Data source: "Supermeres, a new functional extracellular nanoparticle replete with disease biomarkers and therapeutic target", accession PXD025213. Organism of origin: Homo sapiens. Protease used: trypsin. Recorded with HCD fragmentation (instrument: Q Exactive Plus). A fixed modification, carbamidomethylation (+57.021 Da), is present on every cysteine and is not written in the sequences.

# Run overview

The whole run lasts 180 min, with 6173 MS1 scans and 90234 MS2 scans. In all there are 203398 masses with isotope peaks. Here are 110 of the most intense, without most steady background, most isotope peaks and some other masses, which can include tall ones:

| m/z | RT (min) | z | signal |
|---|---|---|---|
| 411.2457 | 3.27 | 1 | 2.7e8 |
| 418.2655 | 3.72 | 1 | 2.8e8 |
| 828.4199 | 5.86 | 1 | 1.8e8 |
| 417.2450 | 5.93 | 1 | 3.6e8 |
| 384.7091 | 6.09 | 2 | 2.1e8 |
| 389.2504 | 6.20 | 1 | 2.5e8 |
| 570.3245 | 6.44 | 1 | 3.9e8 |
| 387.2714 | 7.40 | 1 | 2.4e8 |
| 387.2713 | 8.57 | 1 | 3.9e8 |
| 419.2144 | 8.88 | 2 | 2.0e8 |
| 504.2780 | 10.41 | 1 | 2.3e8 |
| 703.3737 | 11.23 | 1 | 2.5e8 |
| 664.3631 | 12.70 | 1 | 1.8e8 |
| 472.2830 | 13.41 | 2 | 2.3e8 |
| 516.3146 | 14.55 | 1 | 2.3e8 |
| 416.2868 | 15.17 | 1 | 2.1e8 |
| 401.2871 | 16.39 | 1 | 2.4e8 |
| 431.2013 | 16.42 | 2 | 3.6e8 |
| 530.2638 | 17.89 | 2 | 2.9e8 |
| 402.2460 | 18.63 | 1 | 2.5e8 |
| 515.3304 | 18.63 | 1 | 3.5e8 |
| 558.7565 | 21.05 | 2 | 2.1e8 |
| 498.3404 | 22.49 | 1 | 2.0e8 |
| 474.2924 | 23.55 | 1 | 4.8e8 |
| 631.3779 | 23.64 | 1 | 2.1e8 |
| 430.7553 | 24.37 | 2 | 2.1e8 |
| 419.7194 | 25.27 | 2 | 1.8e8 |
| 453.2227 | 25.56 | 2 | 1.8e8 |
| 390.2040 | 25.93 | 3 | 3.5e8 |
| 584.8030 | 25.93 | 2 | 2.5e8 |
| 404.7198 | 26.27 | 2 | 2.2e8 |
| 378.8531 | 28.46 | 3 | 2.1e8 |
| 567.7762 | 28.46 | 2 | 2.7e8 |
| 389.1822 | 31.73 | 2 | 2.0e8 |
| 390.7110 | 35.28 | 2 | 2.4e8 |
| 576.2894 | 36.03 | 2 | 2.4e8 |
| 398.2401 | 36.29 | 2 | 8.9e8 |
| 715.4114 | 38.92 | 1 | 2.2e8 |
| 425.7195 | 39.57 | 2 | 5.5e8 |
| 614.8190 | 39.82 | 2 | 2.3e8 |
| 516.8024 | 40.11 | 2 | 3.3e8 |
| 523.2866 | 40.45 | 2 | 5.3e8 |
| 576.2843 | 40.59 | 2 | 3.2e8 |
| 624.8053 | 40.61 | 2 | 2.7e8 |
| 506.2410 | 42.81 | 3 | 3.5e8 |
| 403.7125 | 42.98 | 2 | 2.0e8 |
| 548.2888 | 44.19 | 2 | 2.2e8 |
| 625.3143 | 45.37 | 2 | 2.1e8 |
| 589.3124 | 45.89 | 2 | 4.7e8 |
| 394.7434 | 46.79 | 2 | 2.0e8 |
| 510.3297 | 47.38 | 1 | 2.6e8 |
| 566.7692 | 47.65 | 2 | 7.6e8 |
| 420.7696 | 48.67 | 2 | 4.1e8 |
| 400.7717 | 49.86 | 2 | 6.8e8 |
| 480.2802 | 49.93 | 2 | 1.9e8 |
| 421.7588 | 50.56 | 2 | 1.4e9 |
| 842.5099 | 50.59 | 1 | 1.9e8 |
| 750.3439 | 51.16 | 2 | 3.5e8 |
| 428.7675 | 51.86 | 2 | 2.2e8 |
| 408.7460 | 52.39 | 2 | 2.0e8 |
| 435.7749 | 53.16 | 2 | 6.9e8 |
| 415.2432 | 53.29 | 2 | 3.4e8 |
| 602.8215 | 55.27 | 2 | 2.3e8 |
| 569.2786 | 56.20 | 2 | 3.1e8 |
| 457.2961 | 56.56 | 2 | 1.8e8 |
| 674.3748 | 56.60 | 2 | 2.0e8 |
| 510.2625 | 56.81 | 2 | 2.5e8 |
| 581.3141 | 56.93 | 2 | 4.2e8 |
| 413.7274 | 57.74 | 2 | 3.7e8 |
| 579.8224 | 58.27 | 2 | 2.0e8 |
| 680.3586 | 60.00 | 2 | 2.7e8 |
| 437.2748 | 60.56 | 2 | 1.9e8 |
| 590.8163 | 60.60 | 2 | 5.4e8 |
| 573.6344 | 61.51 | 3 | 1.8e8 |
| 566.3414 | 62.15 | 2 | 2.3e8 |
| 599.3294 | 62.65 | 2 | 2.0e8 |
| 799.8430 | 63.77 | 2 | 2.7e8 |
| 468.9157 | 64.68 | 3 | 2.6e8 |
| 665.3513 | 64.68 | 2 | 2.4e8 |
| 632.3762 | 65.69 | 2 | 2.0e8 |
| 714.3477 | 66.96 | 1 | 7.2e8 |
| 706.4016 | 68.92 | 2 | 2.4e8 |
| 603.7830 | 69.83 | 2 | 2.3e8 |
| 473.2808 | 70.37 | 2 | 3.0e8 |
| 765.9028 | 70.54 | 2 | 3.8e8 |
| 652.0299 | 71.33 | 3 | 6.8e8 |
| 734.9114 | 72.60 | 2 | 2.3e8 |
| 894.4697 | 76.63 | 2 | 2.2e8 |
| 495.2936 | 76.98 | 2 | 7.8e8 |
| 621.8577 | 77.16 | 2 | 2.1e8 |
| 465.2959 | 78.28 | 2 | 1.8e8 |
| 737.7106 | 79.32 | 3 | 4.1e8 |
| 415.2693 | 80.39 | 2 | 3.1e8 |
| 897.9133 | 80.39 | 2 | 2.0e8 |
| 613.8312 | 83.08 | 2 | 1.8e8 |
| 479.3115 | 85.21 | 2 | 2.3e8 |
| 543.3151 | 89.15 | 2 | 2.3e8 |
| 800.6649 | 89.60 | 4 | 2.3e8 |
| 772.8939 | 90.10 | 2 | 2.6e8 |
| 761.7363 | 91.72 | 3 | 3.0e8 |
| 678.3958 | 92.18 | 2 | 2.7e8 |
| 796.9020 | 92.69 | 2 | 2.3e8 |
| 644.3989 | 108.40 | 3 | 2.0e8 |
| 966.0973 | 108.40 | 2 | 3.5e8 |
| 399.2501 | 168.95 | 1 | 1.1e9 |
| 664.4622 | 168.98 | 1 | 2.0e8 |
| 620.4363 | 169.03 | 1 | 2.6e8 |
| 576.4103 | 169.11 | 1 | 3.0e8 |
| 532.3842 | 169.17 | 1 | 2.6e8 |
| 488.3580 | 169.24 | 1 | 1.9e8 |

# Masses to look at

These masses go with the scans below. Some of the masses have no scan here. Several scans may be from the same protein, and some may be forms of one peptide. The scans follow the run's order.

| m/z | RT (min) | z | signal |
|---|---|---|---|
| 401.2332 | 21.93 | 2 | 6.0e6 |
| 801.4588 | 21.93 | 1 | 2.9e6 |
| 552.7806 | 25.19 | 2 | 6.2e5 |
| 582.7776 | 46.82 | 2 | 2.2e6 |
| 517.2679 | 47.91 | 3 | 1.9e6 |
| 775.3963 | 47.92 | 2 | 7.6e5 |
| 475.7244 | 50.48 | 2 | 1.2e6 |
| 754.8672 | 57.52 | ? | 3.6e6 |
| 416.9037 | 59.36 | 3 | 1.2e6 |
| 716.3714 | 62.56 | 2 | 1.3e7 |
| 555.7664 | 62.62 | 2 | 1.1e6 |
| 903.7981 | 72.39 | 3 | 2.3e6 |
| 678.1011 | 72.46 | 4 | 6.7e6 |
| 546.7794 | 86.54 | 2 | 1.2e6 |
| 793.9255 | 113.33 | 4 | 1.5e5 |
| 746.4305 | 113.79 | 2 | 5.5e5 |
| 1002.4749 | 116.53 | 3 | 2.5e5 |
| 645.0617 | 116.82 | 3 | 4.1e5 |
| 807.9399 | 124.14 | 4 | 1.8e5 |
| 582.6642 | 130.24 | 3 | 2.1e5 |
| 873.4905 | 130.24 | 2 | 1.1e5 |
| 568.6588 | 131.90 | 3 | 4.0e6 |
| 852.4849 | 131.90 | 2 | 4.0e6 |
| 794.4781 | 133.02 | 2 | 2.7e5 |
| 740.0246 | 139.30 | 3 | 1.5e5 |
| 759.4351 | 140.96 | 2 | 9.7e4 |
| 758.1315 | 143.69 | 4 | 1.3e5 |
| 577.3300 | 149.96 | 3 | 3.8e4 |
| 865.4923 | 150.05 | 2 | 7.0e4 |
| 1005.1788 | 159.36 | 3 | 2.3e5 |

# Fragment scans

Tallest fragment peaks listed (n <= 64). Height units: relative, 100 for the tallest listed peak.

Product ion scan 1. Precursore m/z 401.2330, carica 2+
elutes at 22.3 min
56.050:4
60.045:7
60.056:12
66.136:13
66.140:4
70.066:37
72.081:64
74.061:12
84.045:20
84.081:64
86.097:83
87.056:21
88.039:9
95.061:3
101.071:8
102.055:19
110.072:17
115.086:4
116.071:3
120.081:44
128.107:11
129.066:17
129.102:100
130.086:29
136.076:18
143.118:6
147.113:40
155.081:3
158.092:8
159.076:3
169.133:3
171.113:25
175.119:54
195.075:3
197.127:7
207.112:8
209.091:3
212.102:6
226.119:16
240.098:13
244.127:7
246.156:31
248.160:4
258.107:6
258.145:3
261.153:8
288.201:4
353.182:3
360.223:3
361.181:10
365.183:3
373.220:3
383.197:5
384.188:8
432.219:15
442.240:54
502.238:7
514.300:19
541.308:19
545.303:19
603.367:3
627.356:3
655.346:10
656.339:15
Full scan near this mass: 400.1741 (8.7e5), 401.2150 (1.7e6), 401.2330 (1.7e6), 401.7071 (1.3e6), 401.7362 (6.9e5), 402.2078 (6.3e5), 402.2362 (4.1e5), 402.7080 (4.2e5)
Peaks accounted for: 175.119 y(1), 246.156 y(2), 361.181 y(3), 432.219 y(4), 545.303 y(5), 158.092 y(1)-NH3, 655.346 y(6)-H2O, 656.339 y(6)-NH3, 258.107 internal ADA, 84.045 imm(Q-NH3), 84.081 imm(K-NH3), 86.097 imm(L/I), 88.039 imm(D), 101.071 imm(Q)
Candidate: KQIADAR, highly likely
From: Guanine nucleotide-binding protein G(I)/G(S)/G(T) subunit beta-3 (GNB3, P16520)

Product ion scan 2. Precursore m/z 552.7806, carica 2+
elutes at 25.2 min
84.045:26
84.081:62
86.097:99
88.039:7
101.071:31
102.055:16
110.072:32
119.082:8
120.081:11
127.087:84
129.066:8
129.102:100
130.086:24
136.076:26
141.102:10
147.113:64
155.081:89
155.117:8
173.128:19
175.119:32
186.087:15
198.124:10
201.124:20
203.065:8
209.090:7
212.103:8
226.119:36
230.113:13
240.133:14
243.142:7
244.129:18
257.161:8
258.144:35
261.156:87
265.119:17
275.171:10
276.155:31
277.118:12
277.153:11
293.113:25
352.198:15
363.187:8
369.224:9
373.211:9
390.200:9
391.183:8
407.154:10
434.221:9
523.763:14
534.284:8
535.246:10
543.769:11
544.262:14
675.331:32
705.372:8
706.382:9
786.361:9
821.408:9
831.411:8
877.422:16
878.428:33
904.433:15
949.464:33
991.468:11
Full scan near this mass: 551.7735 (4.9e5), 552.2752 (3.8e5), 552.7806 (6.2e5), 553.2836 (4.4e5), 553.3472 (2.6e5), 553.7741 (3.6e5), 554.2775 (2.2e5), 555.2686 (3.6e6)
Peaks accounted for: 147.113 y(1), 276.155 y(2), 391.183 y(3), 675.331 y(6), 904.433 y(8), 991.468 y(9), 201.124 b(2), 129.102 y(1)-H2O, 130.086 y(1)-NH3, 258.144 y(2)-H2O, 786.361 y(7)-NH3, 173.128 a(2), 543.769 precursor-H2O++, 544.262 precursor-NH3++, 84.045 imm(E-H2O), 84.081 imm(K-NH3), 86.097 imm(L/I), 88.039 imm(D), 101.071 imm(Q), 102.055 imm(E)
Candidate: LSTQGQVDEK, almost certain
From: Serine/threonine-protein kinase SMG1 (SMG1, Q96Q15)

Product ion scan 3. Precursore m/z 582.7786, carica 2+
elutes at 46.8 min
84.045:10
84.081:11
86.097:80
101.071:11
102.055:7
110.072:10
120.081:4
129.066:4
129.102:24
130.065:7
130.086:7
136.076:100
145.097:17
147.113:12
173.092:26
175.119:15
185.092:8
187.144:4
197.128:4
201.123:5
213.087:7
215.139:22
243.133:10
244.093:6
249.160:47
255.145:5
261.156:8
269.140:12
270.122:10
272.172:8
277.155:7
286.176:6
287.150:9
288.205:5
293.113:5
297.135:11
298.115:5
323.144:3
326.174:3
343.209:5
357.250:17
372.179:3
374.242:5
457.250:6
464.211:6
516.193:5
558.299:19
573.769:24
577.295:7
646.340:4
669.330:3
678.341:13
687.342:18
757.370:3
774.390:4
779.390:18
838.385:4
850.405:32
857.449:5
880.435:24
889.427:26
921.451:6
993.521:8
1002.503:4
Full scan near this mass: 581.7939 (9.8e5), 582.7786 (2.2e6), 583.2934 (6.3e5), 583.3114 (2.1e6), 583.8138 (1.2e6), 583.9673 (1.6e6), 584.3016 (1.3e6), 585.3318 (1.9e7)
Peaks accounted for: 175.119 y(1), 272.172 y(2), 343.209 y(3), 457.250 y(4), 558.299 y(5), 687.342 y(6), 850.405 y(7), 255.145 y(2)-NH3, 669.330 y(6)-H2O, 297.135 b(2)-H2O, 298.115 b(2)-NH3, 101.071 a(1), 287.150 a(2), 573.769 precursor-H2O++, 84.045 imm(E-H2O), 102.055 imm(E), 136.076 imm(Y)
Candidate: QWYETNAPR, almost certain
From: Keratin, type I cytoskeletal 20 (KRT20, P35900) (or a close relative)

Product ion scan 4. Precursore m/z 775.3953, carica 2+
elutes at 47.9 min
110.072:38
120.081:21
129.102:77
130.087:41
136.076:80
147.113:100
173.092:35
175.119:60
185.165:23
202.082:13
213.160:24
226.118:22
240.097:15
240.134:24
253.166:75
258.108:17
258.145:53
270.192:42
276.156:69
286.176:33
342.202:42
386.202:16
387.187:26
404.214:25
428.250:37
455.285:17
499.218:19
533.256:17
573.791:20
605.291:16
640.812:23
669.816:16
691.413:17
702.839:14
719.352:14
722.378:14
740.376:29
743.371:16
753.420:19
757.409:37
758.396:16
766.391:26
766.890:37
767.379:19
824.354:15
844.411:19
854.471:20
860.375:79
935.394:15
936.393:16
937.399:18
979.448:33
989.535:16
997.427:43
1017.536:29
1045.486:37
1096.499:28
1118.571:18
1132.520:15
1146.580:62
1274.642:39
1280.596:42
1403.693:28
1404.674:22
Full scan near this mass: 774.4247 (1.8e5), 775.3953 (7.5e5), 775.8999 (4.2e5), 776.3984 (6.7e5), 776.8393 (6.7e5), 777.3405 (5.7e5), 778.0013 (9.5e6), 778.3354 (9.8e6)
Peaks accounted for: 147.113 y(1), 276.156 y(2), 404.214 y(3), 533.256 y(4), 1280.596 y(11), 270.192 b(2), 753.420 b(7), 854.471 b(8), 1017.536 b(9), 1146.580 b(10), 573.791 b(10)++, 1274.642 b(11), 1403.693 b(12), 129.102 y(1)-H2O, 130.087 y(1)-NH3, 258.145 y(2)-H2O, 386.202 y(3)-H2O, 387.187 y(3)-NH3, 253.166 b(2)-NH3, 989.535 a(9), 766.391 precursor-H2O++, 766.890 precursor-NH3++, 240.097 internal EQ-H2O, 258.108 internal EQ, 136.076 imm(Y)
Candidate: LRPGSIETYEQEK, almost certain
From: Dual specificity protein phosphatase 23 (DUSP23, Q9BVJ7)

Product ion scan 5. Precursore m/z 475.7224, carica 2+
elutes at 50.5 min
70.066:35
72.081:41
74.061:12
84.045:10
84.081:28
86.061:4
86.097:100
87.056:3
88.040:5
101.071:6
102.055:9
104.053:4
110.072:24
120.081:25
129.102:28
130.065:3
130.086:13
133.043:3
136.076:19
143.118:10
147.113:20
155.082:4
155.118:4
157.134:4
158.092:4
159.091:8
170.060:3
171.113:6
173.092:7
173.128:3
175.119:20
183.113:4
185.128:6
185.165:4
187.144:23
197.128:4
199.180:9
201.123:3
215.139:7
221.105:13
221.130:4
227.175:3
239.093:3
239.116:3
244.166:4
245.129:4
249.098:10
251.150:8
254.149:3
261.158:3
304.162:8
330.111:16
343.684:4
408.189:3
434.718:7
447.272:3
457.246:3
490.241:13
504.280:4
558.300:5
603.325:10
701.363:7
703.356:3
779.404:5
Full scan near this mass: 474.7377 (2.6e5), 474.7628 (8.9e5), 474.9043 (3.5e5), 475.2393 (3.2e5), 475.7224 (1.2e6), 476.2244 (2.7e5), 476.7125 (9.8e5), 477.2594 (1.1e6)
Peaks accounted for: 175.119 y(1), 304.162 y(2), 490.241 y(3), 603.325 y(4), 158.092 y(1)-NH3, 330.111 b(3)-H2O, 102.055 a(1), 173.092 a(2), 84.045 imm(E-H2O), 86.097 imm(L/I), 104.053 imm(M), 159.091 imm(W)
Candidate: EAM[+15.9949]LWER, almost certain
From: Probable cysteine--tRNA ligase, mitochondrial (CARS2, Q9HA77) (or a close relative)

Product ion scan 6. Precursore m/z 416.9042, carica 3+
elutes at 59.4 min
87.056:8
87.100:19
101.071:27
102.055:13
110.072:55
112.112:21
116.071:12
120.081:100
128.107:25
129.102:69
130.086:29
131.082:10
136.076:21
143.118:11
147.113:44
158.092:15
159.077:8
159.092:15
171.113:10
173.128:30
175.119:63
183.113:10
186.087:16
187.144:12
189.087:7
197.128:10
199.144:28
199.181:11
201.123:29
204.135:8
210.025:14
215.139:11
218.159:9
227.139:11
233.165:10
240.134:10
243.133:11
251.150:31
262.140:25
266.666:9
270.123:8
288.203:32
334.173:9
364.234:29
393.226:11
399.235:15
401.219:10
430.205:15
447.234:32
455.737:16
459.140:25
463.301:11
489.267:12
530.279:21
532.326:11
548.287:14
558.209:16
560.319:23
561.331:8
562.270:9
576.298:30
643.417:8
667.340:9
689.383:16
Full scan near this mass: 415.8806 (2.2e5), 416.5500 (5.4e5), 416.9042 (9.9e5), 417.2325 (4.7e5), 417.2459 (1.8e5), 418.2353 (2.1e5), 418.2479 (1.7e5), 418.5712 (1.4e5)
Peaks accounted for: 147.113 y(1), 262.140 y(2), 489.267 y(5), 576.298 y(6), 689.383 y(7), 447.234 b(4), 560.319 b(5), 129.102 y(1)-H2O, 130.086 y(1)-NH3, 393.226 y(8)-NH3++, 430.205 b(4)-NH3, 532.326 a(5), 87.056 imm(N), 120.081 imm(F)
Candidate: KGNFILSAGVDK, almost certain
From: F-box-like/WD repeat-containing protein TBL1XR1 (TBL1XR1, Q9BZK7)

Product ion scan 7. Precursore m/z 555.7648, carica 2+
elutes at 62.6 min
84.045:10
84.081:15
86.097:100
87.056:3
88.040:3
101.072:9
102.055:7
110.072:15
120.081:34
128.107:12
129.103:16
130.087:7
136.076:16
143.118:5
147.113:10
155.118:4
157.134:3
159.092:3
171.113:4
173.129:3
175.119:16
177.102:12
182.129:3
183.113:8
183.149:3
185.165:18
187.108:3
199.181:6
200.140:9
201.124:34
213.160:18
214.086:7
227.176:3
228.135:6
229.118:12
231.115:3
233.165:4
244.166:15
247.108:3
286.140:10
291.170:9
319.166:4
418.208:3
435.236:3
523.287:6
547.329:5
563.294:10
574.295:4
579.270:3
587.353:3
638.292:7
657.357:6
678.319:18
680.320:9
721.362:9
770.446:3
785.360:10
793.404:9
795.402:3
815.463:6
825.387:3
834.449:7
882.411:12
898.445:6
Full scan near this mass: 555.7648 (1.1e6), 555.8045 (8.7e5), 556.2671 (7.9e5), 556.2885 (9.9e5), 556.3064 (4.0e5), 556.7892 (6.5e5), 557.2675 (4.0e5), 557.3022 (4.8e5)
Peaks accounted for: no assignments
Candidate: unknown

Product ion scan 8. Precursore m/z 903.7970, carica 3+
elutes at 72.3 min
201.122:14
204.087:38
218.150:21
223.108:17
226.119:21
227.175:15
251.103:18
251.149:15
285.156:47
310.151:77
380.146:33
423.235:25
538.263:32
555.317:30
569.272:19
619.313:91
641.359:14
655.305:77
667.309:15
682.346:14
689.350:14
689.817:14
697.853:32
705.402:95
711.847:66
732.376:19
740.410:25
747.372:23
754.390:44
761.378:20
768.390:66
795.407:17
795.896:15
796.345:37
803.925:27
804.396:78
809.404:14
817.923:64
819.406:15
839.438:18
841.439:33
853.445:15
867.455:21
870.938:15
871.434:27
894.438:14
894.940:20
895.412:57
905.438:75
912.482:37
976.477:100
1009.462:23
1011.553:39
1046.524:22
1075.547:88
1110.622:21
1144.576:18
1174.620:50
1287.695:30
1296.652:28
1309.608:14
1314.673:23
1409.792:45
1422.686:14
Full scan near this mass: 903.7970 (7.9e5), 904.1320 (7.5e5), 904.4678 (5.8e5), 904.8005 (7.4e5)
Peaks accounted for: 619.313 y(5), 747.372 y(6), 804.396 y(7), 905.438 y(8), 976.477 y(9), 1075.547 y(10), 1174.620 y(11), 1287.695 y(12), 310.151 b(3), 423.235 b(4), 538.263 b(5), 667.309 b(6), 796.345 b(7), 895.412 b(8), 1009.462 b(9), 569.272 b(10)++, 1309.608 b(12), 655.305 b(12)++, 1422.686 b(13), 711.847 b(13)++, 768.390 b(14)++, 817.923 b(15)++, 867.455 b(16)++, 555.317 y(5)-CH4SO, 841.439 y(8)-CH4SO, 912.482 y(9)-CH4SO, 1011.553 y(10)-CH4SO, 1110.622 y(11)-CH4SO, 809.404 b(15)-NH3++, 226.119 internal QP, 227.175 internal IL, 251.149 internal HL
Candidate: TAHLDEEVNKGDILVVATGQPEM[+15.9949]VK, almost certain
From: C-1-tetrahydrofolate synthase, cytoplasmic (MTHFD1, P11586)

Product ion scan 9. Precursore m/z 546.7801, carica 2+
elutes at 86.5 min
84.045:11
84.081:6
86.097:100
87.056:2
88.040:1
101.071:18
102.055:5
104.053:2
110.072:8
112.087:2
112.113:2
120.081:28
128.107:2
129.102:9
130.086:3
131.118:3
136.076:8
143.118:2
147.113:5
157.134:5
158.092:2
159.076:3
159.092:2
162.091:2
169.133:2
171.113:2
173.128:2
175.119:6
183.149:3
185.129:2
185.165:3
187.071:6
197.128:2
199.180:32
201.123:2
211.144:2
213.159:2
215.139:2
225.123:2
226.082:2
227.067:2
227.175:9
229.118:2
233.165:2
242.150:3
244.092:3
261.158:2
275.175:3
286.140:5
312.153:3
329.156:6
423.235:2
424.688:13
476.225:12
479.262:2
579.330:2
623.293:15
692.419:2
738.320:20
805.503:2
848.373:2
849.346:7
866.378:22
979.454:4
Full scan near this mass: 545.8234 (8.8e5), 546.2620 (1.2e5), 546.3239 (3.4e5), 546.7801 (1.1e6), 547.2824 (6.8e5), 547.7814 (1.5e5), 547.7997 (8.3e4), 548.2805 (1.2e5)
Peaks accounted for: 175.119 y(1), 623.293 y(5), 979.454 y(8), 158.092 y(1)-NH3, 476.225 y(4)-H2O, 848.373 y(7)-NH3, 424.688 y(7)-NH3++, 84.045 imm(E-H2O), 86.097 imm(L/I), 87.056 imm(N), 102.055 imm(E), 104.053 imm(M), 112.087 imm(R-NH3)
Candidate: LNELEAM[+15.9949]TR, less likely
From: Lysine-specific demethylase 5A (KDM5A, P29375), if the peptide is right

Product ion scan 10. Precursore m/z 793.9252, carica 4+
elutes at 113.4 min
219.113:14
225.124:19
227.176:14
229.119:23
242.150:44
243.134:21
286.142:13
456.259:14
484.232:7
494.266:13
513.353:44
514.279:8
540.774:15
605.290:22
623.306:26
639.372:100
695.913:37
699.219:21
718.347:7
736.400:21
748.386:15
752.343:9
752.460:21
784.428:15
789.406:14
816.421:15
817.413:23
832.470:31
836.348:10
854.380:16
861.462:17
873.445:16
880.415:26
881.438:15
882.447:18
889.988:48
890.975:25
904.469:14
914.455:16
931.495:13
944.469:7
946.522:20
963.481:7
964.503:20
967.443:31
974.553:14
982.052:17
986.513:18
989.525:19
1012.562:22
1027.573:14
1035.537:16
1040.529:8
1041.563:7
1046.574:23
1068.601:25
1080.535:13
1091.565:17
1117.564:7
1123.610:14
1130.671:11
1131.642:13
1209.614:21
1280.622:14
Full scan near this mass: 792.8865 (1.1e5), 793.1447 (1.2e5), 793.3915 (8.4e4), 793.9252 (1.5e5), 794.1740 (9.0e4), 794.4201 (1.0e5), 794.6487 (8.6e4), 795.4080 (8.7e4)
Peaks accounted for: no assignments
Candidate: no confident match

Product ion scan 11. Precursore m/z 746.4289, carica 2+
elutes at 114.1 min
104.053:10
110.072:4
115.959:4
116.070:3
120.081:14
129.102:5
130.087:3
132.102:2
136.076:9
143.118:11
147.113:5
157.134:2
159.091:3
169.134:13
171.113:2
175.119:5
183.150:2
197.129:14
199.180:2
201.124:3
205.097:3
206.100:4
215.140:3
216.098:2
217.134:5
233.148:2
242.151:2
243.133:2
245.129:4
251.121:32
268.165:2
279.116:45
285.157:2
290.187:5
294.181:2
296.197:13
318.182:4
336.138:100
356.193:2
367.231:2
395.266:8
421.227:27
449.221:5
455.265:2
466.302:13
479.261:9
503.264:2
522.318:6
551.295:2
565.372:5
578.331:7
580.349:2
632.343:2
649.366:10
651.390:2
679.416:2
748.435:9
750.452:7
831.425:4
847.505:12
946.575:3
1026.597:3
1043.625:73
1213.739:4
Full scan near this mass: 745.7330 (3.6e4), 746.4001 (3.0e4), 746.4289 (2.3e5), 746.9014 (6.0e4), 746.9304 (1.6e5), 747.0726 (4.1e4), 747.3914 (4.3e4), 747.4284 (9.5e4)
Peaks accounted for: 147.113 y(1), 294.181 y(2), 479.261 y(4), 578.331 y(5), 649.366 y(6), 748.435 y(7), 847.505 y(8), 946.575 y(9), 1043.625 y(10), 522.318 y(10)++, 1213.739 y(12), 279.116 b(2), 336.138 b(3), 449.221 b(4), 129.102 y(1)-H2O, 130.087 y(1)-NH3, 632.343 y(6)-NH3, 1026.597 y(10)-NH3, 251.121 a(2), 421.227 a(4), 143.118 internal GI-CO, 169.134 internal PV-CO, 171.113 internal GI, 197.129 internal PV, 205.097 internal FG, 268.165 internal GIP, 285.157 internal AVN, 296.197 internal PVV, 318.182 internal FGI, 356.193 internal AVNA, 367.231 internal GIPV, 395.266 internal PVVV, 466.302 internal PVVVA, 565.372 internal PVVVAV, 104.053 imm(M), 120.081 imm(F)
Candidate: MFGIPVVVAVNAFK, almost certain
From: C-1-tetrahydrofolate synthase, cytoplasmic (MTHFD1, P11586)

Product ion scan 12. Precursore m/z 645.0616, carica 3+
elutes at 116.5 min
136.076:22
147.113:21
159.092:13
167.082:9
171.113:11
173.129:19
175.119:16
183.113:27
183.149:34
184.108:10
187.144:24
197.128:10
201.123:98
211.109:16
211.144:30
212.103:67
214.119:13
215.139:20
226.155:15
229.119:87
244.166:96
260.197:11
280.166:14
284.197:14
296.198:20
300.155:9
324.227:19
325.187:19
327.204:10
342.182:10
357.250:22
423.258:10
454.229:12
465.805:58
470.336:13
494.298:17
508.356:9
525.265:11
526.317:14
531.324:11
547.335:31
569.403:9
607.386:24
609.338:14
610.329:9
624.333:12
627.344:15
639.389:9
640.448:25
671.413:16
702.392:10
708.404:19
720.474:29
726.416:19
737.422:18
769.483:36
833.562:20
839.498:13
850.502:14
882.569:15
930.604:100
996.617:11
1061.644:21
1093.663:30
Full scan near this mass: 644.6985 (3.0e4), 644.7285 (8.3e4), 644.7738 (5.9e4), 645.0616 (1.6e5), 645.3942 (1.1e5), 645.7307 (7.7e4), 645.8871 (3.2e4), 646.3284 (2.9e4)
Peaks accounted for: no assignments
Candidate: no reliable match

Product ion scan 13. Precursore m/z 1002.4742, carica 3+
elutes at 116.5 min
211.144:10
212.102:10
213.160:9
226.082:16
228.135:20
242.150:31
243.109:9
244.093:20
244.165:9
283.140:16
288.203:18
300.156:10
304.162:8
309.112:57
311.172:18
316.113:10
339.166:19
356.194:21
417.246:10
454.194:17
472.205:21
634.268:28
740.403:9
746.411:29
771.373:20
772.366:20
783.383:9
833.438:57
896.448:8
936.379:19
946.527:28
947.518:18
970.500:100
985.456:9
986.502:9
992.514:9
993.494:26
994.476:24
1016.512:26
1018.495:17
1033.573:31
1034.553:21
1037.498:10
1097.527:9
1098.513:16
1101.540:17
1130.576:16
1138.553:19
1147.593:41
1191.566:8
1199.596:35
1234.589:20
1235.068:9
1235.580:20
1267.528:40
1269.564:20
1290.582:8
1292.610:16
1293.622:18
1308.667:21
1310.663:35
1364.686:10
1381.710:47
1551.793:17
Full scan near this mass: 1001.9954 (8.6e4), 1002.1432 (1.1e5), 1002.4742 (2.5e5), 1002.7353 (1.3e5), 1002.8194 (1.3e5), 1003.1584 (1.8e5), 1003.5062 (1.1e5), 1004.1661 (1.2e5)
Peaks accounted for: 304.162 y(2), 417.246 y(3), 746.411 y(6), 833.438 y(7), 946.527 y(8), 1033.573 y(9), 1147.593 y(10), 1310.663 y(11), 1381.710 y(12), 1551.793 y(14), 1037.498 y(18)++, 244.093 b(2), 472.205 b(4), 1016.512 y(9)-NH3, 1130.576 y(10)-NH3, 1293.622 y(11)-NH3, 1364.686 y(12)-NH3, 226.082 b(2)-H2O, 339.166 b(3)-H2O, 454.194 b(4)-H2O, 242.150 internal GIA
Candidate: ENIDIEAFDN[+0.9840]EYGIAYNSLSSEILER, about even; alternatively ENIDIEAFDNEYGIAYNSLSSEILER isolated at M+1, less likely
The 1 Da shift has two readings: isotope or deamidation.
From: DENN domain-containing protein 4C (DENND4C, Q5VZ89)

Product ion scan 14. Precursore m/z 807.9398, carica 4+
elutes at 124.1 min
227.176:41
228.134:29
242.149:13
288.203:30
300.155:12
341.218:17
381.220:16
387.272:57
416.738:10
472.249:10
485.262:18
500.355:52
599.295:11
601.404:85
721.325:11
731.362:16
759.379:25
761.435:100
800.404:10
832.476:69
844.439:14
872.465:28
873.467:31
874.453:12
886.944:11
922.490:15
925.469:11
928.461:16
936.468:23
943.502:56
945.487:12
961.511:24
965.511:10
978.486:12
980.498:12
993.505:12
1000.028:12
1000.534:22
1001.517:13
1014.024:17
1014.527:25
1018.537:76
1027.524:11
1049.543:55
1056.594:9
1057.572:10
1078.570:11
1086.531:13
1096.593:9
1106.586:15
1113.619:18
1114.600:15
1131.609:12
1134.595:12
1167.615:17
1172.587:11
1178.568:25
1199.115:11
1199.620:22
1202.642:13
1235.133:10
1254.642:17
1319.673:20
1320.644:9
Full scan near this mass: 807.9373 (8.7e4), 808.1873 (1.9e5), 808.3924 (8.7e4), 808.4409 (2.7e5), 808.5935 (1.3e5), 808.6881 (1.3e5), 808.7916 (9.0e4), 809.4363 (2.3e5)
Peaks accounted for: 288.203 y(2), 387.272 y(3), 500.355 y(4), 601.404 y(5), 761.435 y(6), 381.220 y(6)++, 832.476 y(7), 416.738 y(7)++, 961.511 y(8), 1018.537 y(9), 1131.609 y(10), 1202.642 y(11), 1001.517 y(27)+++, 227.176 b(2), 485.262 b(4), 731.362 b(6), 844.439 b(7), 1014.024 b(18)++, 1049.543 b(19)++, 1134.595 b(21)++, 1199.115 b(22)++, 943.502 y(8)-H2O, 472.249 y(8)-H2O++, 1000.534 y(9)-H2O, 1113.619 y(10)-H2O, 1114.600 y(10)-NH3, 228.134 internal GVA, 242.149 internal ALG, 300.155 internal IGE, 341.218 internal GVAL, 1014.527 b(18)++ 13C, 1199.620 b(22)++ 13C
Candidate: LIEEVM[+15.9949]IGEDKLIHFSGVALGEACTIVLR, highly likely
From: T-complex protein 1 subunit beta (CCT2, P78371)

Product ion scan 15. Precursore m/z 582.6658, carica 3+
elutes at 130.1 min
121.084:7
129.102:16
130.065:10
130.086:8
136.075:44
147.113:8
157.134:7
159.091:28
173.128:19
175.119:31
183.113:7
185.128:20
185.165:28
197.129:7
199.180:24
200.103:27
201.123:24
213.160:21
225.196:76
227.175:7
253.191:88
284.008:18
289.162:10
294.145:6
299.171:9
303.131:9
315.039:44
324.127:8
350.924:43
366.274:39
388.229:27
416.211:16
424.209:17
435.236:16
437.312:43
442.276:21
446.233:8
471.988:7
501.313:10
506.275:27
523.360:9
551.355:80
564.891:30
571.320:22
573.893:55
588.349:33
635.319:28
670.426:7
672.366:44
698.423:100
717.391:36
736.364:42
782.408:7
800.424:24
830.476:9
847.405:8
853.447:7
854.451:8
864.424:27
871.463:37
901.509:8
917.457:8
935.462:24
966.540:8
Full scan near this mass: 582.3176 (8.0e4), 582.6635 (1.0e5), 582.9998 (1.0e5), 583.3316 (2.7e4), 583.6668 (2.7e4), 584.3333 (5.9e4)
Peaks accounted for: 175.119 y(1), 435.236 y(3), 506.275 y(4), 635.319 y(5), 736.364 y(6), 864.424 y(7), 935.462 y(8), 253.191 b(2), 366.274 b(3), 437.312 b(4), 551.355 b(5), 698.423 b(6), 442.276 y(4)-CH4SO, 571.320 y(5)-CH4SO, 672.366 y(6)-CH4SO, 800.424 y(7)-CH4SO, 847.405 y(7)-NH3, 871.463 y(8)-CH4SO, 917.457 y(8)-H2O, 225.196 a(2), 523.360 a(5), 670.426 a(6), 157.134 internal LA-CO, 185.128 internal LA, 199.180 internal LL-CO, 200.103 internal AQ, 227.175 internal LL, 299.171 internal LAN
Candidate: [+26.0157]-ILLANFLAQTEALM[+15.9949]R, highly likely
From: Glucose-6-phosphate isomerase (GPI, P06744)

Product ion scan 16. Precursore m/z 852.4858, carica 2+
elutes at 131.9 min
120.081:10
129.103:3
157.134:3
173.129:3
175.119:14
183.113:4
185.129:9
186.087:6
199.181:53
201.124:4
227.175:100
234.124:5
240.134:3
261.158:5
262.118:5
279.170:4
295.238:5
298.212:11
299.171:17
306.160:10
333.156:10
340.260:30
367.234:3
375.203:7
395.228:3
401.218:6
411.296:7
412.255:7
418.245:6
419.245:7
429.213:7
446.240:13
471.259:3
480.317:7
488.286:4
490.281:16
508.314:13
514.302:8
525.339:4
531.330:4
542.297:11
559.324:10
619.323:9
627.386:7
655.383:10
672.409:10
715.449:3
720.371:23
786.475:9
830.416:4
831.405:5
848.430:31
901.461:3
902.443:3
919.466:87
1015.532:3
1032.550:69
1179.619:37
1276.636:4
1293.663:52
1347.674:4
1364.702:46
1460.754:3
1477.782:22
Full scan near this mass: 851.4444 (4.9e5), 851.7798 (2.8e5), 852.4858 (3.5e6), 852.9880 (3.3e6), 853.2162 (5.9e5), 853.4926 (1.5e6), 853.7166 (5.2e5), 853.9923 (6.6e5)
Peaks accounted for: 175.119 y(1), 306.160 y(2), 419.245 y(3), 490.281 y(4), 619.323 y(5), 720.371 y(6), 848.430 y(7), 919.466 y(8), 1032.550 y(9), 1179.619 y(10), 1293.663 y(11), 1364.702 y(12), 1477.782 y(13), 227.175 b(2), 340.260 b(3), 411.296 b(4), 525.339 b(5), 672.409 b(6), 830.416 y(7)-H2O, 831.405 y(7)-NH3, 901.461 y(8)-H2O, 902.443 y(8)-NH3, 1015.532 y(9)-NH3, 1276.636 y(11)-NH3, 1347.674 y(12)-NH3, 1460.754 y(13)-NH3, 508.314 b(5)-NH3, 655.383 b(6)-NH3, 199.181 a(2), 157.134 internal LA-CO, 185.129 internal LA, 186.087 internal AN, 234.124 internal NF-CO, 261.158 internal FL, 262.118 internal NF, 298.212 internal LLA, 299.171 internal LAN, 333.156 internal ANF, 375.203 internal NFL, 412.255 internal LLAN, 446.240 internal LANF, 120.081 imm(F)
Candidate: ILLANFLAQTEALMR, almost certain
From: Glucose-6-phosphate isomerase (GPI, P06744)

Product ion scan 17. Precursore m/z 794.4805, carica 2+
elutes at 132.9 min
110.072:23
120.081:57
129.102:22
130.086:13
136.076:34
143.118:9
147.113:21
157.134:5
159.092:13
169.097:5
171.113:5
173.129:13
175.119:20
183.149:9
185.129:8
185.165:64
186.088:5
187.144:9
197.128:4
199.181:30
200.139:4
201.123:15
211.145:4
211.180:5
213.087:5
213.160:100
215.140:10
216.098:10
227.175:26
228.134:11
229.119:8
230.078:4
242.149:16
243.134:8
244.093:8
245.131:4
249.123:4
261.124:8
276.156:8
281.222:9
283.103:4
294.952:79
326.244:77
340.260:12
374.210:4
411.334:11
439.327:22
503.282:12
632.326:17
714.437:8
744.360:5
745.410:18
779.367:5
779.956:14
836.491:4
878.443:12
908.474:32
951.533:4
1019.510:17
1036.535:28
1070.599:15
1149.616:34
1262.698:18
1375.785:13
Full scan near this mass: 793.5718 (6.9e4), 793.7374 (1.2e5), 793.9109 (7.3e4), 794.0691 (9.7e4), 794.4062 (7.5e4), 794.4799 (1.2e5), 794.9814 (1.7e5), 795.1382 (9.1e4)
Peaks accounted for: 147.113 y(1), 276.156 y(2), 503.282 y(4), 632.326 y(5), 745.410 y(6), 908.474 y(7), 1036.535 y(8), 1149.616 y(9), 1262.698 y(10), 1375.785 y(11), 213.160 b(2), 326.244 b(3), 439.327 b(4), 129.102 y(1)-H2O, 130.086 y(1)-NH3, 1019.510 y(8)-NH3, 185.165 a(2), 411.334 a(4), 199.181 internal LL-CO, 200.139 internal NL-CO, 215.140 internal LE-CO, 216.098 internal EN-CO, 227.175 internal LL, 228.134 internal NL, 242.149 internal LQ, 243.134 internal LE, 244.093 internal EN, 340.260 internal LLL, 136.076 imm(Y)
Candidate: LVLLLQYLENLEK, highly likely
From: Serine/threonine-protein kinase SMG1 (SMG1, Q96Q15)

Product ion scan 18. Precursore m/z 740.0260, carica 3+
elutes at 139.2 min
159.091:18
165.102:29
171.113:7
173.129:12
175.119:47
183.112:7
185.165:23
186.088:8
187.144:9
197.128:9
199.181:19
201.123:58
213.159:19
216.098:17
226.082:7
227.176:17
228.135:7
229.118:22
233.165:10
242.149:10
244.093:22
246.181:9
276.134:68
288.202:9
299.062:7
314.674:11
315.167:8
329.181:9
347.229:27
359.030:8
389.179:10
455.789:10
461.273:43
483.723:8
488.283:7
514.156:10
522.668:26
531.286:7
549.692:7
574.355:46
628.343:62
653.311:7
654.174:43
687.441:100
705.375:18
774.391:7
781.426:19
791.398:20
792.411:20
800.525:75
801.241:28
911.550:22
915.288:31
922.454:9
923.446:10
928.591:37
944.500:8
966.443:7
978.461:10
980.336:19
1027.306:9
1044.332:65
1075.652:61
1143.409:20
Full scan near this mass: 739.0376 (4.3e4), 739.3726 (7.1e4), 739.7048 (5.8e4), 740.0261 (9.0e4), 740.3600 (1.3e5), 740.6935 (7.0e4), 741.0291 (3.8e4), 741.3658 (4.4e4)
Peaks accounted for: 246.181 y(2), 347.229 y(3), 461.273 y(4), 574.355 y(5), 687.441 y(6), 800.525 y(7), 928.591 y(8), 1075.652 y(9), 654.174 b(5), 801.241 b(6), 915.288 b(7), 1044.332 b(8), 1143.409 b(9), 911.550 y(8)-NH3, 455.789 y(8)-H2O++, 980.336 b(8)-CH4SO, 1027.306 b(8)-NH3, 173.129 internal TV-CO, 183.112 internal TV-H2O, 199.181 internal IL-CO, 201.123 internal TV, 216.098 internal NT, 226.082 internal NE-H2O, 227.176 internal IL, 228.135 internal LN, 229.118 internal EV, 242.149 internal QI, 244.093 internal NE, 276.134 internal FQ, 315.167 internal NTV, 329.181 internal LNT
Candidate: M[+15.9949]EM[+15.9949]DDFNEVFQILLNTVK, almost certain
From: Protein diaphanous homolog 1 (DIAPH1, O60610)

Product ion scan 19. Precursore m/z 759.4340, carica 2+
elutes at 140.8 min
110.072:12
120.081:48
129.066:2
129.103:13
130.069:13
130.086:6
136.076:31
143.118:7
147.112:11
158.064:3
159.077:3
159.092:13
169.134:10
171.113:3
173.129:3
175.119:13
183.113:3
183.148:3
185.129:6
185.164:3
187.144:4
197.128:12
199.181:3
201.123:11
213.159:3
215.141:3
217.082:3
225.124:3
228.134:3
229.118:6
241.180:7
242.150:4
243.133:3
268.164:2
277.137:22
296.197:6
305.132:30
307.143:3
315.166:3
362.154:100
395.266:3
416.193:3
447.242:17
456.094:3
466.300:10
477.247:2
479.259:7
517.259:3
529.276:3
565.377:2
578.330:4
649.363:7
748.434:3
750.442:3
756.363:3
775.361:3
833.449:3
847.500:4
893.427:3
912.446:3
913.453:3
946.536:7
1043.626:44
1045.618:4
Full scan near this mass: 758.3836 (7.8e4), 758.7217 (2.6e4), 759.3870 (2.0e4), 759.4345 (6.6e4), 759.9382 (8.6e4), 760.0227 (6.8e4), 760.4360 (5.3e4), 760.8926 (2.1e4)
Relative to scan 11, this peptide measures about 26.01 Da heavier. Shared peaks include scan 11's y(1), y(4), y(5), y(6), y(7), y(8) and y(10). Shifted by that mass: that scan's b(2) to 305.132, b(3) to 362.154.
Peaks accounted for: 147.112 y(1), 479.259 y(4), 578.330 y(5), 649.363 y(6), 748.434 y(7), 847.500 y(8), 1043.626 y(10), 158.064 b(1), 305.132 b(2), 362.154 b(3), 129.103 y(1)-H2O, 130.086 y(1)-NH3, 130.069 a(1), 277.137 a(2), 143.118 internal GI-CO, 169.134 internal PV-CO, 171.113 internal GI, 197.128 internal PV, 268.164 internal GIP, 296.197 internal PVV, 395.266 internal PVVV, 466.300 internal PVVVA, 120.081 imm(F)
Candidate: [+26.0157]-MFGIPVVVAVNAFK, highly likely
From: C-1-tetrahydrofolate synthase, cytoplasmic (MTHFD1, P11586)

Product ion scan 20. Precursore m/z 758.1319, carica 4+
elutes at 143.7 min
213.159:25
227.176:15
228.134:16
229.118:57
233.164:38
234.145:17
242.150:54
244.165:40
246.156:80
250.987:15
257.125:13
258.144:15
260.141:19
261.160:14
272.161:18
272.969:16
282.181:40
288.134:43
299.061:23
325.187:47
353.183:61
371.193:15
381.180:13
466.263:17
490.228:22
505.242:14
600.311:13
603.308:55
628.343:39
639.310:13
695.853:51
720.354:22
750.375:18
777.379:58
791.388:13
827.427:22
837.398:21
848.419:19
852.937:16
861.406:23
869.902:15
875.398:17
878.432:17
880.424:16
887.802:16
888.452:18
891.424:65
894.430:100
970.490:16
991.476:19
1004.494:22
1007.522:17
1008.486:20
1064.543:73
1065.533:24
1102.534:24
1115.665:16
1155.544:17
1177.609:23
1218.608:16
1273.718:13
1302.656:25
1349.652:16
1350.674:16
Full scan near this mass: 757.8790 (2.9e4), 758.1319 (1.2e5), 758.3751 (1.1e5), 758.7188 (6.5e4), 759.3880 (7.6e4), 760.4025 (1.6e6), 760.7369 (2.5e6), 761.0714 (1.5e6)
Peaks accounted for: 246.156 y(2), 490.228 y(4), 603.308 y(5), 750.375 y(6), 837.398 y(7), 894.430 y(8), 1007.522 y(9), 1064.543 y(10), 1177.609 y(11), 272.161 b(3), 244.165 a(3), 228.134 internal GLG, 258.144 internal LGS
Candidate: SAIDYSDSAM[+15.9949]LQAQQLLLGLGSFLEDAR isolated at M+1, highly likely
From: Probable cysteine--tRNA ligase, mitochondrial (CARS2, Q9HA77)

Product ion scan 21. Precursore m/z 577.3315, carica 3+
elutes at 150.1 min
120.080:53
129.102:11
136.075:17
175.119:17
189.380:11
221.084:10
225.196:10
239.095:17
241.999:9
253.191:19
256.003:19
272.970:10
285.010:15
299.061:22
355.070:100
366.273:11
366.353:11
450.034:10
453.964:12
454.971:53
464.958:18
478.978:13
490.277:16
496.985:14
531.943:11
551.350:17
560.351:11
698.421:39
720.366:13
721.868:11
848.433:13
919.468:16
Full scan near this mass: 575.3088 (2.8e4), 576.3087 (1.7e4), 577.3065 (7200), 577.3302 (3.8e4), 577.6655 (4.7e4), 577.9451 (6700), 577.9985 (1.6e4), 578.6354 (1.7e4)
Against scan 15, this peptide measures about 16.00 Da lighter. The peaks in common include scan 15's b(2), b(3), b(5), b(6) and y(1). Shifted by that mass: scan 15's y(4) to 490.277, y(6) to 720.366, y(7) to 848.433, y(8) to 919.468.
Peaks accounted for: 175.119 y(1), 490.277 y(4), 720.366 y(6), 848.433 y(7), 919.468 y(8), 253.191 b(2), 366.273 b(3), 551.350 b(5), 698.421 b(6), 225.196 a(2), 120.080 imm(F)
Candidate: [+26.0157]-ILLANFLAQTEALMR, highly likely
From: Glucose-6-phosphate isomerase (GPI, P06744)

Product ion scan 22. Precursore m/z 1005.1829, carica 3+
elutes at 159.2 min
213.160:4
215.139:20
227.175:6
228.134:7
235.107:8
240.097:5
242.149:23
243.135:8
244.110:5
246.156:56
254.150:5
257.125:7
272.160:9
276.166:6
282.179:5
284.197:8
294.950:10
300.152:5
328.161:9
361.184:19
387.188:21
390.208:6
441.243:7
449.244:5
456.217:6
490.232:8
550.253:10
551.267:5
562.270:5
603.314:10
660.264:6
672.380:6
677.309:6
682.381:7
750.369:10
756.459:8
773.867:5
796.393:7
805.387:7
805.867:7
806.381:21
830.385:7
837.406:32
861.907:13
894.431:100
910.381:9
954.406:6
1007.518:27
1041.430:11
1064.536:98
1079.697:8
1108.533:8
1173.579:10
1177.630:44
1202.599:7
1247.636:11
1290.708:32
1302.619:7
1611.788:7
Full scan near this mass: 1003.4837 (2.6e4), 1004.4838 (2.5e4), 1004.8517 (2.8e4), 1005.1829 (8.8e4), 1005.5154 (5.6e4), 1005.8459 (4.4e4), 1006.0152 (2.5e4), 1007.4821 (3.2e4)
Peaks accounted for: 246.156 y(2), 361.184 y(3), 490.232 y(4), 603.314 y(5), 750.369 y(6), 837.406 y(7), 894.431 y(8), 1007.518 y(9), 1064.536 y(10), 1177.630 y(11), 1290.708 y(12), 272.160 b(3), 387.188 b(4), 550.253 b(5), 910.381 b(9), 1041.430 b(10), 254.150 b(3)-H2O, 215.139 internal LE-CO, 227.175 internal LL, 228.134 internal GLG, 235.107 internal SF, 242.149 internal LQ, 243.135 internal LE, 257.125 internal QQ, 284.197 internal LLG, 328.161 internal QAQ, 441.243 internal LQAQ
Candidate: SAIDYSDSAMLQAQQLLLGLGSFLEDAR isolated at M+1, almost certain
From: Probable cysteine--tRNA ligase, mitochondrial (CARS2, Q9HA77)

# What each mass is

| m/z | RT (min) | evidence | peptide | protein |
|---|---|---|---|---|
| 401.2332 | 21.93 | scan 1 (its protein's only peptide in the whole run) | KQIADAR | GNB3 (rests on one peptide) |
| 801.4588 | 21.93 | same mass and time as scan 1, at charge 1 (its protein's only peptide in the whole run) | KQIADAR | GNB3 (rests on one peptide) |
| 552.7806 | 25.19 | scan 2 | LSTQGQVDEK | SMG1 |
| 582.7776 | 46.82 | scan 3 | QWYETNAPR | KRT20 (or a close relative) |
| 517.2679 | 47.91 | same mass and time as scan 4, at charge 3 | LRPGSIETYEQEK | DUSP23 |
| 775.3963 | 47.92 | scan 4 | LRPGSIETYEQEK | DUSP23 |
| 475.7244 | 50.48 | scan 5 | EAM[+15.9949]LWER | CARS2 (or a close relative) |
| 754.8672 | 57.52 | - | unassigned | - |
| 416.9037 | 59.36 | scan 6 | KGNFILSAGVDK | TBL1XR1 |
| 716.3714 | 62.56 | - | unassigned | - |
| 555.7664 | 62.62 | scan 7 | unassigned | - |
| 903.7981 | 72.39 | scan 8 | TAHLDEEVNKGDILVVATGQPEM[+15.9949]VK | MTHFD1 |
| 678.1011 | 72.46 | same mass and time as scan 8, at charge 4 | TAHLDEEVNKGDILVVATGQPEM[+15.9949]VK | MTHFD1 |
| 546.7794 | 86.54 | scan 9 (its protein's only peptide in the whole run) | LNELEAM[+15.9949]TR (only a guess) | KDM5A, if the peptide is right (rests on one peptide) |
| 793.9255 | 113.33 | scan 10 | unassigned | - |
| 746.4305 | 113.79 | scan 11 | MFGIPVVVAVNAFK | MTHFD1 |
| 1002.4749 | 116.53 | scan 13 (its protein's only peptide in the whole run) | ENIDIEAFDN[+0.9840]EYGIAYNSLSSEILER (uncertain) | DENND4C (rests on one peptide) |
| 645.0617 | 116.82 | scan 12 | unassigned | - |
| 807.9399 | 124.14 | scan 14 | LIEEVM[+15.9949]IGEDKLIHFSGVALGEACTIVLR | CCT2 |
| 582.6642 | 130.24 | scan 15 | [+26.0157]-ILLANFLAQTEALM[+15.9949]R | GPI |
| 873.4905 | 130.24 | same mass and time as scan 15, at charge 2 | [+26.0157]-ILLANFLAQTEALM[+15.9949]R | GPI |
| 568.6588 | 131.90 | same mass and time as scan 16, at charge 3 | ILLANFLAQTEALMR | GPI |
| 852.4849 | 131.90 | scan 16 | ILLANFLAQTEALMR | GPI |
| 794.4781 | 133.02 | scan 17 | LVLLLQYLENLEK | SMG1 |
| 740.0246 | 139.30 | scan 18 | M[+15.9949]EM[+15.9949]DDFNEVFQILLNTVK | DIAPH1 |
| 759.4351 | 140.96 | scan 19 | [+26.0157]-MFGIPVVVAVNAFK | MTHFD1 |
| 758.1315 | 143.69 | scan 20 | SAIDYSDSAM[+15.9949]LQAQQLLLGLGSFLEDAR isolated at M+1 | CARS2 |
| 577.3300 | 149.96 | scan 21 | [+26.0157]-ILLANFLAQTEALMR | GPI |
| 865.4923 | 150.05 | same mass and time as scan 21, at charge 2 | [+26.0157]-ILLANFLAQTEALMR | GPI |
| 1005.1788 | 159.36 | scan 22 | SAIDYSDSAMLQAQQLLLGLGSFLEDAR isolated at M+1 | CARS2 |

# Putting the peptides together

- Scans 2 and 17: 2 peptides of Serine/threonine-protein kinase SMG1 (SMG1, Q96Q15). These scans cover residues 980-992 and 1469-1478 of its 3661 residues.
- Scans 5, 20 and 22: 2 peptides of Probable cysteine--tRNA ligase, mitochondrial (CARS2, Q9HA77). These scans cover residues 351-378 and 392-398 of its 564 residues. 1 of the peptides could also come from a close relative.
- Scans 8, 11 and 19: 2 peptides of C-1-tetrahydrofolate synthase, cytoplasmic (MTHFD1, P11586). These scans cover residues 199-223 and 747-760 of its 935 residues.